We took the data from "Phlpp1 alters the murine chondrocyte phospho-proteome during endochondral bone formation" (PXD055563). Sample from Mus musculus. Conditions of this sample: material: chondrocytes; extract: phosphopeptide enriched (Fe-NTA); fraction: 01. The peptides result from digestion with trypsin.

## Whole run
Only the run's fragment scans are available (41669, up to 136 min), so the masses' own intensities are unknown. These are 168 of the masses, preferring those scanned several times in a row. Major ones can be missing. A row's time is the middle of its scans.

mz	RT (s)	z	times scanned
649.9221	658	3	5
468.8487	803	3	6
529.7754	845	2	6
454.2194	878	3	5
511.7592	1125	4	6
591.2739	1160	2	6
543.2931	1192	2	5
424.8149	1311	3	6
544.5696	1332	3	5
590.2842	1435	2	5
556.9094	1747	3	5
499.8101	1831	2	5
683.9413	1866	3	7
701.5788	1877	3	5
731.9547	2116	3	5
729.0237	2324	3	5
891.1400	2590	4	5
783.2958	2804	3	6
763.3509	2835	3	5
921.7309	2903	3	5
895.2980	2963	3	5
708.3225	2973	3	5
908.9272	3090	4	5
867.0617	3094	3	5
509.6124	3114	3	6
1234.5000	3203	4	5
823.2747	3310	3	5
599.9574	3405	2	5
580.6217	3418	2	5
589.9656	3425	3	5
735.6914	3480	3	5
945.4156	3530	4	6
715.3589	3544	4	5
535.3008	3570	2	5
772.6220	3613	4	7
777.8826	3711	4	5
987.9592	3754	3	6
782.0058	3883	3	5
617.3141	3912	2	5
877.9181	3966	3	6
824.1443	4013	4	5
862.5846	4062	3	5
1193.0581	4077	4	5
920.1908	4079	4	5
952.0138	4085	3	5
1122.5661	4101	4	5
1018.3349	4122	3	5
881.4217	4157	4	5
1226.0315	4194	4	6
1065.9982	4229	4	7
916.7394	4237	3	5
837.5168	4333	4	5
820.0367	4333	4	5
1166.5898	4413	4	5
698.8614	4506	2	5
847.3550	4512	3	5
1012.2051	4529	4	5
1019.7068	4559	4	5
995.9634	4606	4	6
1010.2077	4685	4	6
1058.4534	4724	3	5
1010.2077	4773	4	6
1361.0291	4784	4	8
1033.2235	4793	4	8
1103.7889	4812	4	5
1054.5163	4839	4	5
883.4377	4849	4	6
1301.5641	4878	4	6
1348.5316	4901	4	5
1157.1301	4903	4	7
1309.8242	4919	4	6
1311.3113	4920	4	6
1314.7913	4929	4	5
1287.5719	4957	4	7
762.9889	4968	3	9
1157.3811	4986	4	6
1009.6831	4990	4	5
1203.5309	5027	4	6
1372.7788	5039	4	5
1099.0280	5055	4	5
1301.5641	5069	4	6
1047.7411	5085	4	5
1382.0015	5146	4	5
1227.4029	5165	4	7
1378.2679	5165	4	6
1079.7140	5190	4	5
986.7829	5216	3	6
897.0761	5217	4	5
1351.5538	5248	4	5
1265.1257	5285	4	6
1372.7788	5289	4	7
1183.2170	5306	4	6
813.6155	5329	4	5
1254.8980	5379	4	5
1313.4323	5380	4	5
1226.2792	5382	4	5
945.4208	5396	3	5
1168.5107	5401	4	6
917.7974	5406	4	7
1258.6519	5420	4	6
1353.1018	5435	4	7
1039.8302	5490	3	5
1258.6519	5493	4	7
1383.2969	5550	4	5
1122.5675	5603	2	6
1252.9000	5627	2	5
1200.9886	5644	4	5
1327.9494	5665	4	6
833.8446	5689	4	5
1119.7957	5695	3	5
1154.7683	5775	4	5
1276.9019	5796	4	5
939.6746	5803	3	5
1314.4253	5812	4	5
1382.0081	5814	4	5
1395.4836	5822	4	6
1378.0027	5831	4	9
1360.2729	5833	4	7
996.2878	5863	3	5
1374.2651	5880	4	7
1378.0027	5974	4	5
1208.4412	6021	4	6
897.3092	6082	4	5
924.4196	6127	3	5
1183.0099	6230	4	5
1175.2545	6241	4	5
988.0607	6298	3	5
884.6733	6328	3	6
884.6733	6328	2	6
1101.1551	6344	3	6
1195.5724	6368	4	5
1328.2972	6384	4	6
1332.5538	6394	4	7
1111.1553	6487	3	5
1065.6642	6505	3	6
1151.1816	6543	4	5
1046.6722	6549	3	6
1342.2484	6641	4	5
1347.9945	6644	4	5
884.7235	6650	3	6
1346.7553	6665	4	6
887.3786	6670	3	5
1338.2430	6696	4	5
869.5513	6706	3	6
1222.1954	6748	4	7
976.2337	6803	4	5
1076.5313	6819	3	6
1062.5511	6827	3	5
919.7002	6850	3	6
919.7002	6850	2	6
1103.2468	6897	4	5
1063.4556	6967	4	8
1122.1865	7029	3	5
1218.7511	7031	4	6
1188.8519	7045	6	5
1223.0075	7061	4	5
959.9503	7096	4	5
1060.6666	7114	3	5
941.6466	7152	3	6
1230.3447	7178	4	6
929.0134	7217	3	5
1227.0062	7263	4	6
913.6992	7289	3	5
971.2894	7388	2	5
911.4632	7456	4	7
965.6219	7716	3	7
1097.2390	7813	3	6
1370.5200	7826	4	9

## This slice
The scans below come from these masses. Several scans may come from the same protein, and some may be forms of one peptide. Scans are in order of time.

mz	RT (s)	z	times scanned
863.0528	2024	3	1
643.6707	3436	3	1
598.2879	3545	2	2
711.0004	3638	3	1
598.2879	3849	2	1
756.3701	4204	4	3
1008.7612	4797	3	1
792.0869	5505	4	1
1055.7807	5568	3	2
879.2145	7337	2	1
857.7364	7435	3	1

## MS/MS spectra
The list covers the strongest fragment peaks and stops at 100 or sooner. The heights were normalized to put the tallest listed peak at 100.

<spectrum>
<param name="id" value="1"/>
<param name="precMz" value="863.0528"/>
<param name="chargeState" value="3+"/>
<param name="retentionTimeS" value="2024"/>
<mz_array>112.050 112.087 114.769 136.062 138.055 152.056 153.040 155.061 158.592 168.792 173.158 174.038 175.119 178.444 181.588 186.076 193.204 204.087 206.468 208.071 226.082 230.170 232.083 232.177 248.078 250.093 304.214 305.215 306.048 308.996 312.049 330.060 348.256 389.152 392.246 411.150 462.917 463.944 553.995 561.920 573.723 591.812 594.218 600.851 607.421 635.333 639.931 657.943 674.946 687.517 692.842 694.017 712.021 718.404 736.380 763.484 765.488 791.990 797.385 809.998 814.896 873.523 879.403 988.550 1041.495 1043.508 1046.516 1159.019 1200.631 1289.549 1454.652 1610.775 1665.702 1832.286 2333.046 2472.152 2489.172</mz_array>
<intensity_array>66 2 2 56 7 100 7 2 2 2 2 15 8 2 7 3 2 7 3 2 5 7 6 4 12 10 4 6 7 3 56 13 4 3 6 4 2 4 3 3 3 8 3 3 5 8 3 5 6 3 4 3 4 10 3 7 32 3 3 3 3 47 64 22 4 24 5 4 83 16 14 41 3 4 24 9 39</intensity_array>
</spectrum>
Peptide call: (+304.21)-SNEEDPES(+79.97)DPDDHEK(+304.21)R (0.99)
Protein: Intron Large complex component GCFC2 (Gcfc2, Q8BKT3)
Explained peaks:
112.087,imm R-NH3
175.119,y1+
304.214,y2++
305.215,tag ion
392.246,b1+
591.812,y7-H2O++
594.218,int(PDDHE)
607.421,y2+
635.333,b3+
692.842,y9-H3PO4++
873.523,y4+
879.403,b5+
988.550,y5+
1200.631,y7+
1289.549,b9-H3PO4+
1610.775,y11-H3PO4+

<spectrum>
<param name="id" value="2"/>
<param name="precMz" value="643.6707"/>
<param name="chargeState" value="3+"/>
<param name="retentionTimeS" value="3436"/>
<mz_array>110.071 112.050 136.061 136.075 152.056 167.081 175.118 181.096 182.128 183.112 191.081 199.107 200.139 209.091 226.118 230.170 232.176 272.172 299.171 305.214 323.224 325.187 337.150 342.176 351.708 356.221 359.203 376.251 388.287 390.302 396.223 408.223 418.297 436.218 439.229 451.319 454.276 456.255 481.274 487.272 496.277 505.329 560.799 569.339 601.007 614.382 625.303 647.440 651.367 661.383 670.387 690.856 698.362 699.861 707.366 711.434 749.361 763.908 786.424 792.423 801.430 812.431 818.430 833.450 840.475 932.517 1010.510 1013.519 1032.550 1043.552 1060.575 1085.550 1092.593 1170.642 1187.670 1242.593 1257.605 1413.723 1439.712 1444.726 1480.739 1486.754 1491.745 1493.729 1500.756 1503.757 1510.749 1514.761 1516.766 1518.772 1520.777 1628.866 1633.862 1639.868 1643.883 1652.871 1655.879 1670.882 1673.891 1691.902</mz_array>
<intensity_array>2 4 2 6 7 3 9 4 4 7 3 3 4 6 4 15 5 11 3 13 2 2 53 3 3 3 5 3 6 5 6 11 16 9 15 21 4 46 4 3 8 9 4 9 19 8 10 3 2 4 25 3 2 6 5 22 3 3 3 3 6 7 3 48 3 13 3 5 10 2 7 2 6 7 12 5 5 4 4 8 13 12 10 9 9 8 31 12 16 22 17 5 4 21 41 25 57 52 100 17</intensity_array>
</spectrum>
Peptide call: (+304.21)-LSSS(+79.97)SSREPYK(+304.21) (0.50); alternatively (+304.21)-LSS(+79.97)SSSREPYK(+304.21) (0.40); alternatively other (0.10)
Same sequence; the site is what is uncertain.
Protein: YTH domain-containing protein 1 (Ythdc1, E9Q5K9)
Explained peaks, taking the likeliest candidate:
136.075,imm Y
305.214,tag ion
356.221,y3++
390.302,a1+
418.297,b1+
451.319,y1+
496.277,b7-H3PO4++
505.329,b2+
560.799,b8-H3PO4++
614.382,y2+
661.383,b4-H3PO4+
690.856,b10-H3PO4++
707.366,y10-H3PO4++
711.434,y3+
840.475,y4+
1170.642,y7+
1413.723,y10-H3PO4+

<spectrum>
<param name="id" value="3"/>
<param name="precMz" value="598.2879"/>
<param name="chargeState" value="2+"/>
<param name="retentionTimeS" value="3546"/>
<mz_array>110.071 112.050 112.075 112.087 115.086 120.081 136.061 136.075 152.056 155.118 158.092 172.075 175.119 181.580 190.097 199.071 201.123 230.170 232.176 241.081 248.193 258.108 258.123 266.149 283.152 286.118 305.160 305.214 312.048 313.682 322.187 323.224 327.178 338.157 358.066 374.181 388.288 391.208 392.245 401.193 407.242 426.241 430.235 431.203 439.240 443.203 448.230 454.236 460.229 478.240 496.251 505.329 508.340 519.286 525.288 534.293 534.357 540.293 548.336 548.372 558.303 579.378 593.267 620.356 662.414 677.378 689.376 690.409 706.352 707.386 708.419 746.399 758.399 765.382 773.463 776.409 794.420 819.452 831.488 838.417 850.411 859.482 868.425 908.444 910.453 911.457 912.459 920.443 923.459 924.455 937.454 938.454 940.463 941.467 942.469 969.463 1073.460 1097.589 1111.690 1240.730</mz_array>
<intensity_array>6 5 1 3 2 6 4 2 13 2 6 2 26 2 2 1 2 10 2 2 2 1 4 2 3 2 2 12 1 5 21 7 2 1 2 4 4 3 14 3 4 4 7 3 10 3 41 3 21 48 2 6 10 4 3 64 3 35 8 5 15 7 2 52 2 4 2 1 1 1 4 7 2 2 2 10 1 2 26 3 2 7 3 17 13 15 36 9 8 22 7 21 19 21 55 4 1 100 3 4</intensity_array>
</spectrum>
Peptide call: (+304.21)-SIDSS(+79.97)FR (0.98)
Protein: Heat shock 70 kDa protein 12B (Hspa12b, Q9CZJ2)
Explained peaks:
112.087,imm R-NH3
120.081,imm F
158.092,y1-NH3+
175.119,y1+
305.160,y2-NH3+
305.214,tag ion
322.187,y2+
391.208,y3-H3PO4+
392.245,b1+
478.240,y4-H3PO4+
505.329,b2+
593.267,y5-H3PO4+
620.356,b3+
689.376,b4-H2O+
706.352,y6-H3PO4+
707.386,b4+
776.409,b5-H3PO4+

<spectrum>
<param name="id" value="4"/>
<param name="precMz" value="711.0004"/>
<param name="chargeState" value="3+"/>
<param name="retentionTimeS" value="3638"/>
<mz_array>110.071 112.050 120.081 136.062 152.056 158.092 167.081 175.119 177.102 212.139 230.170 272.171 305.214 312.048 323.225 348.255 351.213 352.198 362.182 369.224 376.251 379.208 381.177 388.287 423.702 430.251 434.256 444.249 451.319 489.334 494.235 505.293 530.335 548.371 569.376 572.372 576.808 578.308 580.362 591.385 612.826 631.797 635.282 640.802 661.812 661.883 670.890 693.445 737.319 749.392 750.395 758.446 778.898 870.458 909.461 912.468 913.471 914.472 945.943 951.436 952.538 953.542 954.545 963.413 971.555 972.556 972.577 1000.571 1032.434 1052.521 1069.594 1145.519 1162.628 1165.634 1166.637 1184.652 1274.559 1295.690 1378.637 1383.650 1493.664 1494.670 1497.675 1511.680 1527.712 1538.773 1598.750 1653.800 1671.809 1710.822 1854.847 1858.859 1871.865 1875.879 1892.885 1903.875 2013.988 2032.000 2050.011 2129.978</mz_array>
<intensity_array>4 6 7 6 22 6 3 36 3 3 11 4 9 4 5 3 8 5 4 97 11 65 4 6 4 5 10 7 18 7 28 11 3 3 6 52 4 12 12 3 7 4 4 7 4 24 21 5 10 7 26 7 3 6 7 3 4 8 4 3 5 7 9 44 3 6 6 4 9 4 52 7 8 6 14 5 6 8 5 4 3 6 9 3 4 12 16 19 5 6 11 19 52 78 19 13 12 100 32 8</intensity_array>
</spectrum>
Peptide call: (+304.21)-EAPRELS(+79.97)PEQDDGFR with an M+1 precursor (0.99)
Protein: HEAT repeat-containing protein 6 (Heatr6, Q6P1G0)
Explained peaks:
120.081,imm F
158.092,y1-NH3+
175.119,y1+
305.214,tag ion
362.182,y3-NH3+
379.208,y3+
434.256,b1+
444.249,b5++
494.235,y4+
505.293,b2+
737.319,y6+
758.446,b4+
870.458,b5-NH3+
963.413,y8+
972.577,a6+
1000.571,b6+
1032.434,y9-H3PO4+
1069.594,b7-H3PO4+
1145.519,y10-H3PO4+
1166.637,b8-H3PO4+
1274.559,y11-H3PO4+
1295.690,b9-H3PO4+
1527.712,y13-H3PO4+
1538.773,b11-H3PO4+
1598.750,y14-H3PO4+
1653.800,b12-H3PO4+
1710.822,b13-H3PO4+
2129.978,p+

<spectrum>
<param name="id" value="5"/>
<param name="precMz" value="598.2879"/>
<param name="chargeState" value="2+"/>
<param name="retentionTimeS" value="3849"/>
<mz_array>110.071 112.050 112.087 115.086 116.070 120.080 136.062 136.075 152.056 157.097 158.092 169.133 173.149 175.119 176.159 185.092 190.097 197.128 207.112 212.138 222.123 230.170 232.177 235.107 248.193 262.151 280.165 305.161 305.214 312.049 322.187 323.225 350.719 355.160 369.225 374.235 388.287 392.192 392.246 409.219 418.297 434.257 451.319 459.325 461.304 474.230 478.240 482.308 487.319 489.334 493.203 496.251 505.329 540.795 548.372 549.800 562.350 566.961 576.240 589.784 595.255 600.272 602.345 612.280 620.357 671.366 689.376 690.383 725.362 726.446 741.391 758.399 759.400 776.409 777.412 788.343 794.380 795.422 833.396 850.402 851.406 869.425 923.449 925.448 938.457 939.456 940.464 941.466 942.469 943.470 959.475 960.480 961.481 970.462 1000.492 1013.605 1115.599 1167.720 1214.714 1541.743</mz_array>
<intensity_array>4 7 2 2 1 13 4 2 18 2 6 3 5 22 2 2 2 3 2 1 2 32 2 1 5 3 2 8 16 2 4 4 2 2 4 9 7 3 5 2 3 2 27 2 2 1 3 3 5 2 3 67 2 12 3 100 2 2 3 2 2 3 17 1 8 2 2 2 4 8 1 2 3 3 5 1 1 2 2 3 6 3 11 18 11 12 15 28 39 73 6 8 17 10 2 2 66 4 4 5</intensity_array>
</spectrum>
Peptide call: (+304.21)-S(+79.97)IDSSFR (0.55); alternatively (+304.21)-SIDS(+79.97)SFR (0.40)
Same sequence; the site is what is uncertain.
Protein: Heat shock 70 kDa protein 12B (Hspa12b, Q9CZJ2)
Explained peaks, taking the likeliest candidate:
112.087,imm R-NH3
120.080,imm F
158.092,y1-NH3+
175.119,y1+
305.161,y2-NH3+
305.214,tag ion
322.187,y2+
392.192,y3-NH3+
409.219,y3+
478.240,y4-H2O+
487.319,b2-H3PO4+
496.251,y4+
589.784,p-NH3++
602.345,b3-H3PO4+
689.376,b4-H3PO4+
776.409,b5-H3PO4+

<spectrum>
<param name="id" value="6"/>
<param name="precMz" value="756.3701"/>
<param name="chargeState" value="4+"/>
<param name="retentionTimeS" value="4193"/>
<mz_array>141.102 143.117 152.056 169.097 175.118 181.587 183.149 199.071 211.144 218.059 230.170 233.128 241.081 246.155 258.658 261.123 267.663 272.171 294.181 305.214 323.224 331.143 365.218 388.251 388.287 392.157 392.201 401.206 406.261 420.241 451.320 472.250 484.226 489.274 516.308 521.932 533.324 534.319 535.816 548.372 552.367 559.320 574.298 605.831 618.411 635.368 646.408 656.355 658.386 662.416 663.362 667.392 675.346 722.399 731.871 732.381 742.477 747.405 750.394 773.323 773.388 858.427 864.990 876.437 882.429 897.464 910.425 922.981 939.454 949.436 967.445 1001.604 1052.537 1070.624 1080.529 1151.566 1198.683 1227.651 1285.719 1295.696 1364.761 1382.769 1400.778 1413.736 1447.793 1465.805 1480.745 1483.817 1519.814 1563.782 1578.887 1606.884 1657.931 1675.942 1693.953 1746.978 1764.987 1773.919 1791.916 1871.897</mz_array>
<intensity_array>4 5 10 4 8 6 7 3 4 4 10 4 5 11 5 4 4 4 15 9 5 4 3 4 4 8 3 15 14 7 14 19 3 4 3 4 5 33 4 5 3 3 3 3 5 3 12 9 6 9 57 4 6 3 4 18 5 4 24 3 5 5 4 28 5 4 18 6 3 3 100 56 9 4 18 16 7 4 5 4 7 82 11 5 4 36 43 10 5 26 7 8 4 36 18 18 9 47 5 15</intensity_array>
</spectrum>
Peptide call: (+304.21)-TQESC(+57.02)GIAPLT(+79.97)PSQS(+79.97)PK(+304.21)PEAR (0.99)
Protein: Heat shock 70 kDa protein 12B (Hspa12b, Q9CZJ2)
Explained peaks:
141.102,int(AP-CO)
169.097,int(AP)
175.118,y1+
183.149,int(PL-CO)
211.144,int(PL)
218.059,int(C(+57.02)G)
246.155,y2+
305.214,tag ion
331.143,int(C(+57.02)GI)
392.157,int(PLT(+79.97))
406.261,b1+
472.250,y4+
516.308,b2-H2O+
534.319,b2+
535.816,y7-H3PO4++
635.368,a3+
663.362,b3+
722.399,a4+
731.871,p-H3PO4++++
732.381,b4-H2O+
750.394,b4+
882.429,a5+
910.425,b5+
922.981,y14-H3PO4++
939.454,a6+
949.436,b6-H2O+
967.445,b6+
1001.604,y6+
1052.537,a7+
1070.624,y7-H3PO4+
1080.529,b7+
1151.566,b8+
1198.683,y8-H3PO4+
1285.719,y9-H3PO4+
1382.769,y10-H3PO4+
1480.745,y10+
1563.782,y11-H3PO4+
1773.919,y13-H3PO4+
1871.897,y13+

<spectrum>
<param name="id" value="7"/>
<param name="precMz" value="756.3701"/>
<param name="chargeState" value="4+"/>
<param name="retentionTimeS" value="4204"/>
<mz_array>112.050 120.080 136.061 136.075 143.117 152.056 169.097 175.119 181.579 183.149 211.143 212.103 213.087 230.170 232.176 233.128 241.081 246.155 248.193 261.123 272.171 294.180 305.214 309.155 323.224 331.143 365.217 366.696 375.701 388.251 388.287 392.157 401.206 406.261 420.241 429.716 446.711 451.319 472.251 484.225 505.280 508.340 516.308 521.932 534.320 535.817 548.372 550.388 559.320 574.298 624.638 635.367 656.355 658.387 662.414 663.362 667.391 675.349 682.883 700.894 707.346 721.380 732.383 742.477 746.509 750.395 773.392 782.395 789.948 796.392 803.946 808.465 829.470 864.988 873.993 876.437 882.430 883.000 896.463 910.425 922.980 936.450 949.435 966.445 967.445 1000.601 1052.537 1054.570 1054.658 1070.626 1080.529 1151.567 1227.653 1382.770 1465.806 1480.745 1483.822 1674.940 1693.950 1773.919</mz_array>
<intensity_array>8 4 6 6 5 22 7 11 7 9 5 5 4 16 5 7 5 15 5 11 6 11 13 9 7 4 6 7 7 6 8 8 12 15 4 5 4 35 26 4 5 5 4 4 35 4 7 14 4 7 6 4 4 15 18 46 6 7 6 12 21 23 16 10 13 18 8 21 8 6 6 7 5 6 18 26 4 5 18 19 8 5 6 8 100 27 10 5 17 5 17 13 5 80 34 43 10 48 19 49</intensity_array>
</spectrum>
The same precursor as scan 6 and at about the same time. Recurring here: that scan's b5+, b6+, b7+, b8+, y1+, y2+, y4+ and y10+.
Peptide call: (+304.21)-TQESC(+57.02)GIAPLT(+79.97)PSQS(+79.97)PK(+304.21)PEAR (0.99)
Protein: Heat shock 70 kDa protein 12B (Hspa12b, Q9CZJ2)
Explained peaks:
169.097,int(AP)
175.119,y1+
183.149,int(PL-CO)
211.143,int(PL)
246.155,y2+
305.214,tag ion
331.143,int(C(+57.02)GI)
392.157,int(PLT(+79.97))
406.261,b1+
472.251,y4+
516.308,b2-H2O+
534.320,b2+
535.817,y7-H3PO4++
624.638,y13+++
635.367,a3+
663.362,b3+
732.383,b4-H2O+
750.395,b4+
782.395,y11-H3PO4++
882.430,a5+
910.425,b5+
922.980,y14-H3PO4++
936.450,y13++
949.435,b6-H2O+
967.445,b6+
1052.537,a7+
1070.626,y7-H3PO4+
1080.529,b7+
1151.567,b8+
1382.770,y10-H3PO4+
1480.745,y10+
1773.919,y13-H3PO4+

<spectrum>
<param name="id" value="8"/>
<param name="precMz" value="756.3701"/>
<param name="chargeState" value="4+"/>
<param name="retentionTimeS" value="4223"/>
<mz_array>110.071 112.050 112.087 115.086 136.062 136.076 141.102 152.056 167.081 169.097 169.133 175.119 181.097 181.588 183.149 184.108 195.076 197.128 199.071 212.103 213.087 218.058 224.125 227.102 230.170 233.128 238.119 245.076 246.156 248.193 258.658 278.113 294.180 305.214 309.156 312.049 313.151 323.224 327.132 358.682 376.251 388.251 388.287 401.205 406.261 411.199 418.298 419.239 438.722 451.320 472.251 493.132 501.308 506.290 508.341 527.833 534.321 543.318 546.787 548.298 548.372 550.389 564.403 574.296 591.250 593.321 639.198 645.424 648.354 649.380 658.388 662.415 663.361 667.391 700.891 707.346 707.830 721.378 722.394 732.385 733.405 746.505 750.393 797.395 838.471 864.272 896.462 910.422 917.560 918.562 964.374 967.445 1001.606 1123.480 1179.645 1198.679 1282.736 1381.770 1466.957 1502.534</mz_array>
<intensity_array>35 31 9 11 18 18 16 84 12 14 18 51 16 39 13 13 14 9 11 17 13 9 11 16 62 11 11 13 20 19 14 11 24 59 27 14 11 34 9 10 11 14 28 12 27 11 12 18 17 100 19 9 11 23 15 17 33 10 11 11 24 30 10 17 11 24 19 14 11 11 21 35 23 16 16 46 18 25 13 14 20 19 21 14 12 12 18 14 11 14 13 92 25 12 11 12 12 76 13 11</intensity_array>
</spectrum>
Same precursor as scan 6. The peaks in common include that scan's b3+, b4+, b5+, b6+, y1+, y2+, y4+ and y6+.
Peptide call: (+304.21)-TQESC(+57.02)GIAPLT(+79.97)PSQS(+79.97)PK(+304.21)PEAR (0.50); alternatively (+304.21)-TQESC(+57.02)GIAPLTPS(+79.97)QS(+79.97)PK(+304.21)PEAR (0.45)
Same sequence; the site is what is uncertain.
Protein: Heat shock 70 kDa protein 12B (Hspa12b, Q9CZJ2)
Explained peaks, taking the likeliest candidate:
112.087,imm R-NH3
175.119,y1+
246.156,y2+
305.214,tag ion
406.261,b1+
472.251,y4+
501.308,y6++
534.321,b2+
663.361,b3+
722.394,a4+
732.385,b4-H2O+
750.393,b4+
910.422,b5+
967.445,b6+
1001.606,y6+
1198.679,y8-H3PO4+

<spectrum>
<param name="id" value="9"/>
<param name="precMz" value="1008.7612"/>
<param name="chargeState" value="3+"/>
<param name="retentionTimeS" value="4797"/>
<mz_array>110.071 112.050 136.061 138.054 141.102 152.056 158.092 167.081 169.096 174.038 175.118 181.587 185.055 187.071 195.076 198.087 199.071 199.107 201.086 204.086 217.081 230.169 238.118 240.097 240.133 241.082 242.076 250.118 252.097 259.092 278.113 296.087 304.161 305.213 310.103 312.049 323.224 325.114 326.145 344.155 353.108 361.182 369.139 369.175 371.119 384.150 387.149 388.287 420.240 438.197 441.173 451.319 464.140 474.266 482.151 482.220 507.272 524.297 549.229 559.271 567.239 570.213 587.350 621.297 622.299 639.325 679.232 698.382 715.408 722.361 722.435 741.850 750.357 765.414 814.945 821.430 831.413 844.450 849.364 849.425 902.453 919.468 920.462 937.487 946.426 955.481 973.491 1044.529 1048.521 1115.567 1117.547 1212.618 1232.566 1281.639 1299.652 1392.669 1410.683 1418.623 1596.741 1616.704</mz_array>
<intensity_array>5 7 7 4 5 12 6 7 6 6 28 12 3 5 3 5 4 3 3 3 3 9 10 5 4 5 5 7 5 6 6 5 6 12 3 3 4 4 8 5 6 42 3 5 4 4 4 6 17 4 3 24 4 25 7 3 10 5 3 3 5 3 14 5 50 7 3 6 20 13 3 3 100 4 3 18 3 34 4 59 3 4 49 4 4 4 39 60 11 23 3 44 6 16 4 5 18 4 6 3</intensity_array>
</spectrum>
Peptide call: (+304.21)-DSDQVAQS(+79.97)DGEES(+79.97)PAAEEQLLGER (0.99)
Protein: Protein transport protein Sec31A (Sec31a, Q3UPL0)
Explained peaks:
141.102,int(PA-CO)
158.092,y1-NH3+
169.096,int(PA)
175.118,y1+
187.071,int(GE)
201.086,int(AE)
240.133,int(PAA)
241.082,int(EE-H2O)
259.092,int(EE)
304.161,y2+
305.213,tag ion
344.155,y3-NH3+
361.182,y3+
369.139,int(EEQ-H2O)
369.175,int(PAAE)
387.149,int(EEQ)
420.240,b1+
474.266,y4+
507.272,b2+
587.350,y5+
622.299,b3+
698.382,y6-NH3+
715.408,y6+
722.361,a4+
750.357,b4+
821.430,a5+
831.413,b5-H2O+
844.450,y7+
849.425,b5+
902.453,b6-H2O+
920.462,b6+
955.481,y8-H2O+
973.491,y8+
1044.529,y9+
1048.521,b7+
1115.567,y10+
1117.547,b8-H3PO4+
1212.618,y11+
1232.566,b9-H3PO4+
1281.639,y12-H3PO4+
1410.683,y13-H3PO4+
1418.623,b11-H3PO4+
1596.741,y15-H3PO4+

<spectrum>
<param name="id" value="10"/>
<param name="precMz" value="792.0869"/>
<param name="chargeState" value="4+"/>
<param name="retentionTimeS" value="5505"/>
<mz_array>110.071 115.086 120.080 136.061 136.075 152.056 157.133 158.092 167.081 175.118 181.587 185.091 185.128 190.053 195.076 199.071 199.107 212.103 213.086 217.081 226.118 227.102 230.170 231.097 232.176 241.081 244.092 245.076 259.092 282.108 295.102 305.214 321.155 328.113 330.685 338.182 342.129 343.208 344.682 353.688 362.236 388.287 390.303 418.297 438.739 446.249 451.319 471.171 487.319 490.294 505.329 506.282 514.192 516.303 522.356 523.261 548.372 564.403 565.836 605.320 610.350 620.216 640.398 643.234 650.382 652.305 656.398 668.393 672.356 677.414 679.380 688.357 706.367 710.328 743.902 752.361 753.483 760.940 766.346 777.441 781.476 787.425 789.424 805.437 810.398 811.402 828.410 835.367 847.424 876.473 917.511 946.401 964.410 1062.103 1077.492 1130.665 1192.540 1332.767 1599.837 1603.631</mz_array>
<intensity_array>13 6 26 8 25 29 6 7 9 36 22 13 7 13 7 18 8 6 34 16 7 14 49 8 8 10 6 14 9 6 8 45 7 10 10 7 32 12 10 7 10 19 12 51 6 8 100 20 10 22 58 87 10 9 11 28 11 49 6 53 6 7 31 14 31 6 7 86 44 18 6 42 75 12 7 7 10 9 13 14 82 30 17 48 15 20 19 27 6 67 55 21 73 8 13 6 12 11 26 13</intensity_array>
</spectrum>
Peptide call: (+304.21)-GQDTVAIEGFT(+79.97)DEENIES(+79.97)GGEGQYR (0.99)
Protein: Glutamine and serine-rich protein 1 (Qser1, A0A338P6K9)
Explained peaks:
120.080,imm F
136.075,imm Y
158.092,y1-NH3+
175.118,y1+
244.092,int(GGE)
305.214,tag ion
321.155,y2-NH3+
338.182,y2+
362.236,b1+
490.294,b2+
523.261,y4+
605.320,b3+
652.305,y5+
688.357,b4-H2O+
706.367,b4+
766.346,y7+
777.441,a5+
787.425,b5-H2O+
805.437,b5+
835.367,y8-H3PO4+
876.473,b6+
964.410,y9-H3PO4+
1077.492,y10-H3PO4+

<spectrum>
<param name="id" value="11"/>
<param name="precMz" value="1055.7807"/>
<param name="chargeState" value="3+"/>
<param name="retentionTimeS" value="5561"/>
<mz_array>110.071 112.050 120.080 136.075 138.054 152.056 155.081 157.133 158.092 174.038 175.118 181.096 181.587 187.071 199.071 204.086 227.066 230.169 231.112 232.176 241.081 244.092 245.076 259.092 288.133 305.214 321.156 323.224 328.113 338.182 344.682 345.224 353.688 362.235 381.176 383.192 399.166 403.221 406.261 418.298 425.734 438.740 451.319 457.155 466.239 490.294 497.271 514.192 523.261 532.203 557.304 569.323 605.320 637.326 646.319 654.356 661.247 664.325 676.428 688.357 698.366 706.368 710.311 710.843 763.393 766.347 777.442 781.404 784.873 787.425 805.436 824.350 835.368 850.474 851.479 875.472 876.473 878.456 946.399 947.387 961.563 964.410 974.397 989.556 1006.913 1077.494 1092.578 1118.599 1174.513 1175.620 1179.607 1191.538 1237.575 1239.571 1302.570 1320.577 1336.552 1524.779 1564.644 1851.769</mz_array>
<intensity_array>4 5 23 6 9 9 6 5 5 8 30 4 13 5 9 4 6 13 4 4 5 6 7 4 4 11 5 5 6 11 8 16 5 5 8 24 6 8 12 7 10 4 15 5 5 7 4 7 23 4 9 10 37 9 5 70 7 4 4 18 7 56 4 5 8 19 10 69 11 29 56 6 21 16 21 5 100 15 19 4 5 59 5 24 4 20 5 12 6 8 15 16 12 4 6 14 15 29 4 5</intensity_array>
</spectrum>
Same neutral mass as scan 10, in a different charge state. The peaks in common include that scan's b3+, b4+, b5+, b6+, y1+, y2+, y4+ and y7+.
Peptide call: (+304.21)-GQDTVAIEGFT(+79.97)DEENIES(+79.97)GGEGQYR (0.99)
Protein: Glutamine and serine-rich protein 1 (Qser1, A0A338P6K9)
Explained peaks:
120.080,imm F
136.075,imm Y
158.092,y1-NH3+
175.118,y1+
187.071,int(EG)
227.066,int(DE-H2O)
241.081,int(EE-H2O)
244.092,int(QD)
245.076,int(DE)
259.092,int(EE)
305.214,tag ion
321.156,y2-NH3+
338.182,y2+
362.235,b1+
466.239,y3+
490.294,b2+
523.261,y4+
605.320,b3+
688.357,b4-H2O+
706.368,b4+
766.347,y7+
777.442,a5+
787.425,b5-H2O+
805.436,b5+
835.368,y8-H3PO4+
876.473,b6+
961.563,a7+
964.410,y9-H3PO4+
989.556,b7+
1077.494,y10-H3PO4+
1118.599,b8+
1175.620,b9+
1191.538,y11-H3PO4+
1320.577,y12-H3PO4+
1564.644,y14-H3PO4+

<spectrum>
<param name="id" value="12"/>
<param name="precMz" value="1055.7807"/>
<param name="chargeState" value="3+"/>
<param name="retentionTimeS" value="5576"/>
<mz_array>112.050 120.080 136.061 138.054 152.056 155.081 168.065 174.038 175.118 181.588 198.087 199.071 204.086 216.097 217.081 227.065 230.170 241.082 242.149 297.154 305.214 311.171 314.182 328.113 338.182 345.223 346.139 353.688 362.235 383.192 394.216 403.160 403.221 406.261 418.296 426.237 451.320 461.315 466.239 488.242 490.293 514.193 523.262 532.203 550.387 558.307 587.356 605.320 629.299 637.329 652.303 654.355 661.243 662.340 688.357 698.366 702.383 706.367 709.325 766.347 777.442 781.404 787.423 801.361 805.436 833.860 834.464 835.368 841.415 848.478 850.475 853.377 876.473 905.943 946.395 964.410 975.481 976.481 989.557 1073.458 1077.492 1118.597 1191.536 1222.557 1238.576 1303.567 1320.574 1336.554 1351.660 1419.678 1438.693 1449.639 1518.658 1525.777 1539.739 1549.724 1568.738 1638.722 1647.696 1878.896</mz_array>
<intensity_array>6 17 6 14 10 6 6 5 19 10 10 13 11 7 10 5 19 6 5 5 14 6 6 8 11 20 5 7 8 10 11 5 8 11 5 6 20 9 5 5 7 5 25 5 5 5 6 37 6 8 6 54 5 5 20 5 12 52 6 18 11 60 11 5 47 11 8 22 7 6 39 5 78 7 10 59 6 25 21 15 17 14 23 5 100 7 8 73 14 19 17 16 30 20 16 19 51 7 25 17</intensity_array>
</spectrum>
The same precursor as scan 11 and at about the same time. Shared peaks include scan 11's b6+, b7+, b8+, y1+, y2+, y3+, y4+ and y7+.
Peptide call: (+304.21)-GQDTVAIEGFT(+79.97)DEENIES(+79.97)GGEGQYR (0.99)
Protein: Glutamine and serine-rich protein 1 (Qser1, A0A338P6K9)
Explained peaks:
120.080,imm F
175.118,y1+
305.214,tag ion
338.182,y2+
362.235,b1+
466.239,y3+
490.293,b2+
523.262,y4+
605.320,b3+
652.303,y5+
688.357,b4-H2O+
706.367,b4+
709.325,y6+
766.347,y7+
777.442,a5+
787.423,b5-H2O+
805.436,b5+
835.368,y8-H3PO4+
848.478,a6+
876.473,b6+
964.410,y9-H3PO4+
989.557,b7+
1077.492,y10-H3PO4+
1118.597,b8+
1191.536,y11-H3PO4+
1320.574,y12-H3PO4+

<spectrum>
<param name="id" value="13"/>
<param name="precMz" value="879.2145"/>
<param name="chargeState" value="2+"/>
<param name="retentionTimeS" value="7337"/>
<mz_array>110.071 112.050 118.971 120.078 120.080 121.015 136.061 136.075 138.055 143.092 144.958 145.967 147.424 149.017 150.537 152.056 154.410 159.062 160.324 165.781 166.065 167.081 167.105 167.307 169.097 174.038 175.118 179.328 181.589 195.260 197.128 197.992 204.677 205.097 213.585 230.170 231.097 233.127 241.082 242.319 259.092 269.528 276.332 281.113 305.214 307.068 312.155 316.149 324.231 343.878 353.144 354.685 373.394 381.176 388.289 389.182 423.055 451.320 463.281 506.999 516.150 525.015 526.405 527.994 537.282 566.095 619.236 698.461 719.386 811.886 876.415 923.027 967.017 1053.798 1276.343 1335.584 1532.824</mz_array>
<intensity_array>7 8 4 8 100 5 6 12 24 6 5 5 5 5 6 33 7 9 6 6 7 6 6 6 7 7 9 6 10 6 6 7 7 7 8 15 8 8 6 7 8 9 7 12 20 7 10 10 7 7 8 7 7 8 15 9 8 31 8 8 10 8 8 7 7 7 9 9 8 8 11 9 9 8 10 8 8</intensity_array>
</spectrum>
Peptide call: no confident match

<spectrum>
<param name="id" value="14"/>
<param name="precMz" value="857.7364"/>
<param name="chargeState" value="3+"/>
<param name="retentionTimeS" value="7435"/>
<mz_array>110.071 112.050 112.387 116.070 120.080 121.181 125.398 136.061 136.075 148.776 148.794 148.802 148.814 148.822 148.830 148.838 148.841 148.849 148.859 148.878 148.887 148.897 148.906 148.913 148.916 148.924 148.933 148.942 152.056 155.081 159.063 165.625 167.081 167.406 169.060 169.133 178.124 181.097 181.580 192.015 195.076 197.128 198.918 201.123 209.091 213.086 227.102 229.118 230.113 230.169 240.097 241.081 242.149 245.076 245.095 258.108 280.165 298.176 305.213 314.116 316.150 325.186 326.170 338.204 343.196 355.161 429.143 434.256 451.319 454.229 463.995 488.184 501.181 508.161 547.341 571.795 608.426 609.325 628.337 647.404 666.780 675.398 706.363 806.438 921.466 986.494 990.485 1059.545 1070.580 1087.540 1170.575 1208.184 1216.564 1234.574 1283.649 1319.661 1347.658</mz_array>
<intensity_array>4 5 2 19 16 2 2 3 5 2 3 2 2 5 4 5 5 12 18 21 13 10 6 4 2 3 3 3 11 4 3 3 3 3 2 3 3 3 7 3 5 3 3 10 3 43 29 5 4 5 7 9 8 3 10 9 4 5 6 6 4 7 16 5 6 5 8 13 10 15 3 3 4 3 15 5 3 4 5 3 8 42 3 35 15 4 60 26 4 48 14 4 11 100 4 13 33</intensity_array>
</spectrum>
Peptide call: (+304.21)-EIQMDS(+79.97)PM(+15.99)LLSDLPDLQEP (0.99)
Protein: Mitogen-activated protein kinase 7 (Mapk7, Q9WVS8)
Explained peaks:
116.070,y1+
201.123,int(LS)
213.086,int(PD)
227.102,y2-H2O+
229.118,int(DL)
230.113,int(QE-CO)
240.097,int(QE-H2O)
242.149,int(IQ)
245.095,int(PM(+15.99))
258.108,int(QE)
305.213,tag ion
316.150,int(LSD)
326.170,int(DLP)
355.161,y3-H2O+
434.256,b1+
454.229,int(PDLQ)
547.341,b2+
647.404,a3+
675.398,b3+
806.438,b4+
921.466,b5+
990.485,b6-H3PO4+
1087.540,b7-H3PO4+
1234.574,b8-H3PO4+
1347.658,b9-H3PO4+

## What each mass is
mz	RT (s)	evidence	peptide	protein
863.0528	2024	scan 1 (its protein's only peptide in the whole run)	(+304.21)-SNEEDPES(+79.97)DPDDHEK(+304.21)R	Gcfc2 (rests on one peptide)
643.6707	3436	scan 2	(+304.21)-LSSS(+79.97)SSREPYK(+304.21) (site uncertain)	Ythdc1
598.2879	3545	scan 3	(+304.21)-SIDSS(+79.97)FR	Hspa12b
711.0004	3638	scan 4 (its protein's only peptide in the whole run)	(+304.21)-EAPRELS(+79.97)PEQDDGFR with an M+1 precursor	Heatr6 (rests on one peptide)
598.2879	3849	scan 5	(+304.21)-S(+79.97)IDSSFR (site uncertain)	Hspa12b
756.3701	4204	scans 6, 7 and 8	(+304.21)-TQESC(+57.02)GIAPLT(+79.97)PSQS(+79.97)PK(+304.21)PEAR	Hspa12b
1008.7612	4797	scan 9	(+304.21)-DSDQVAQS(+79.97)DGEES(+79.97)PAAEEQLLGER	Sec31a
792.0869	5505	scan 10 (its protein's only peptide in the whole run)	(+304.21)-GQDTVAIEGFT(+79.97)DEENIES(+79.97)GGEGQYR	Qser1 (rests on one peptide)
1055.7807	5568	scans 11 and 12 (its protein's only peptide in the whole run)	(+304.21)-GQDTVAIEGFT(+79.97)DEENIES(+79.97)GGEGQYR	Qser1 (rests on one peptide)
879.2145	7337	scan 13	no label	-
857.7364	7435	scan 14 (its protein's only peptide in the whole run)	(+304.21)-EIQMDS(+79.97)PM(+15.99)LLSDLPDLQEP	Mapk7 (rests on one peptide)

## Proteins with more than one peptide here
- Scans 3, 5, 6, 7 and 8: 2 peptides of Heat shock 70 kDa protein 12B (Hspa12b, Q9CZJ2). These scans cover residues 32-52 and 276-282 of its 685 residues.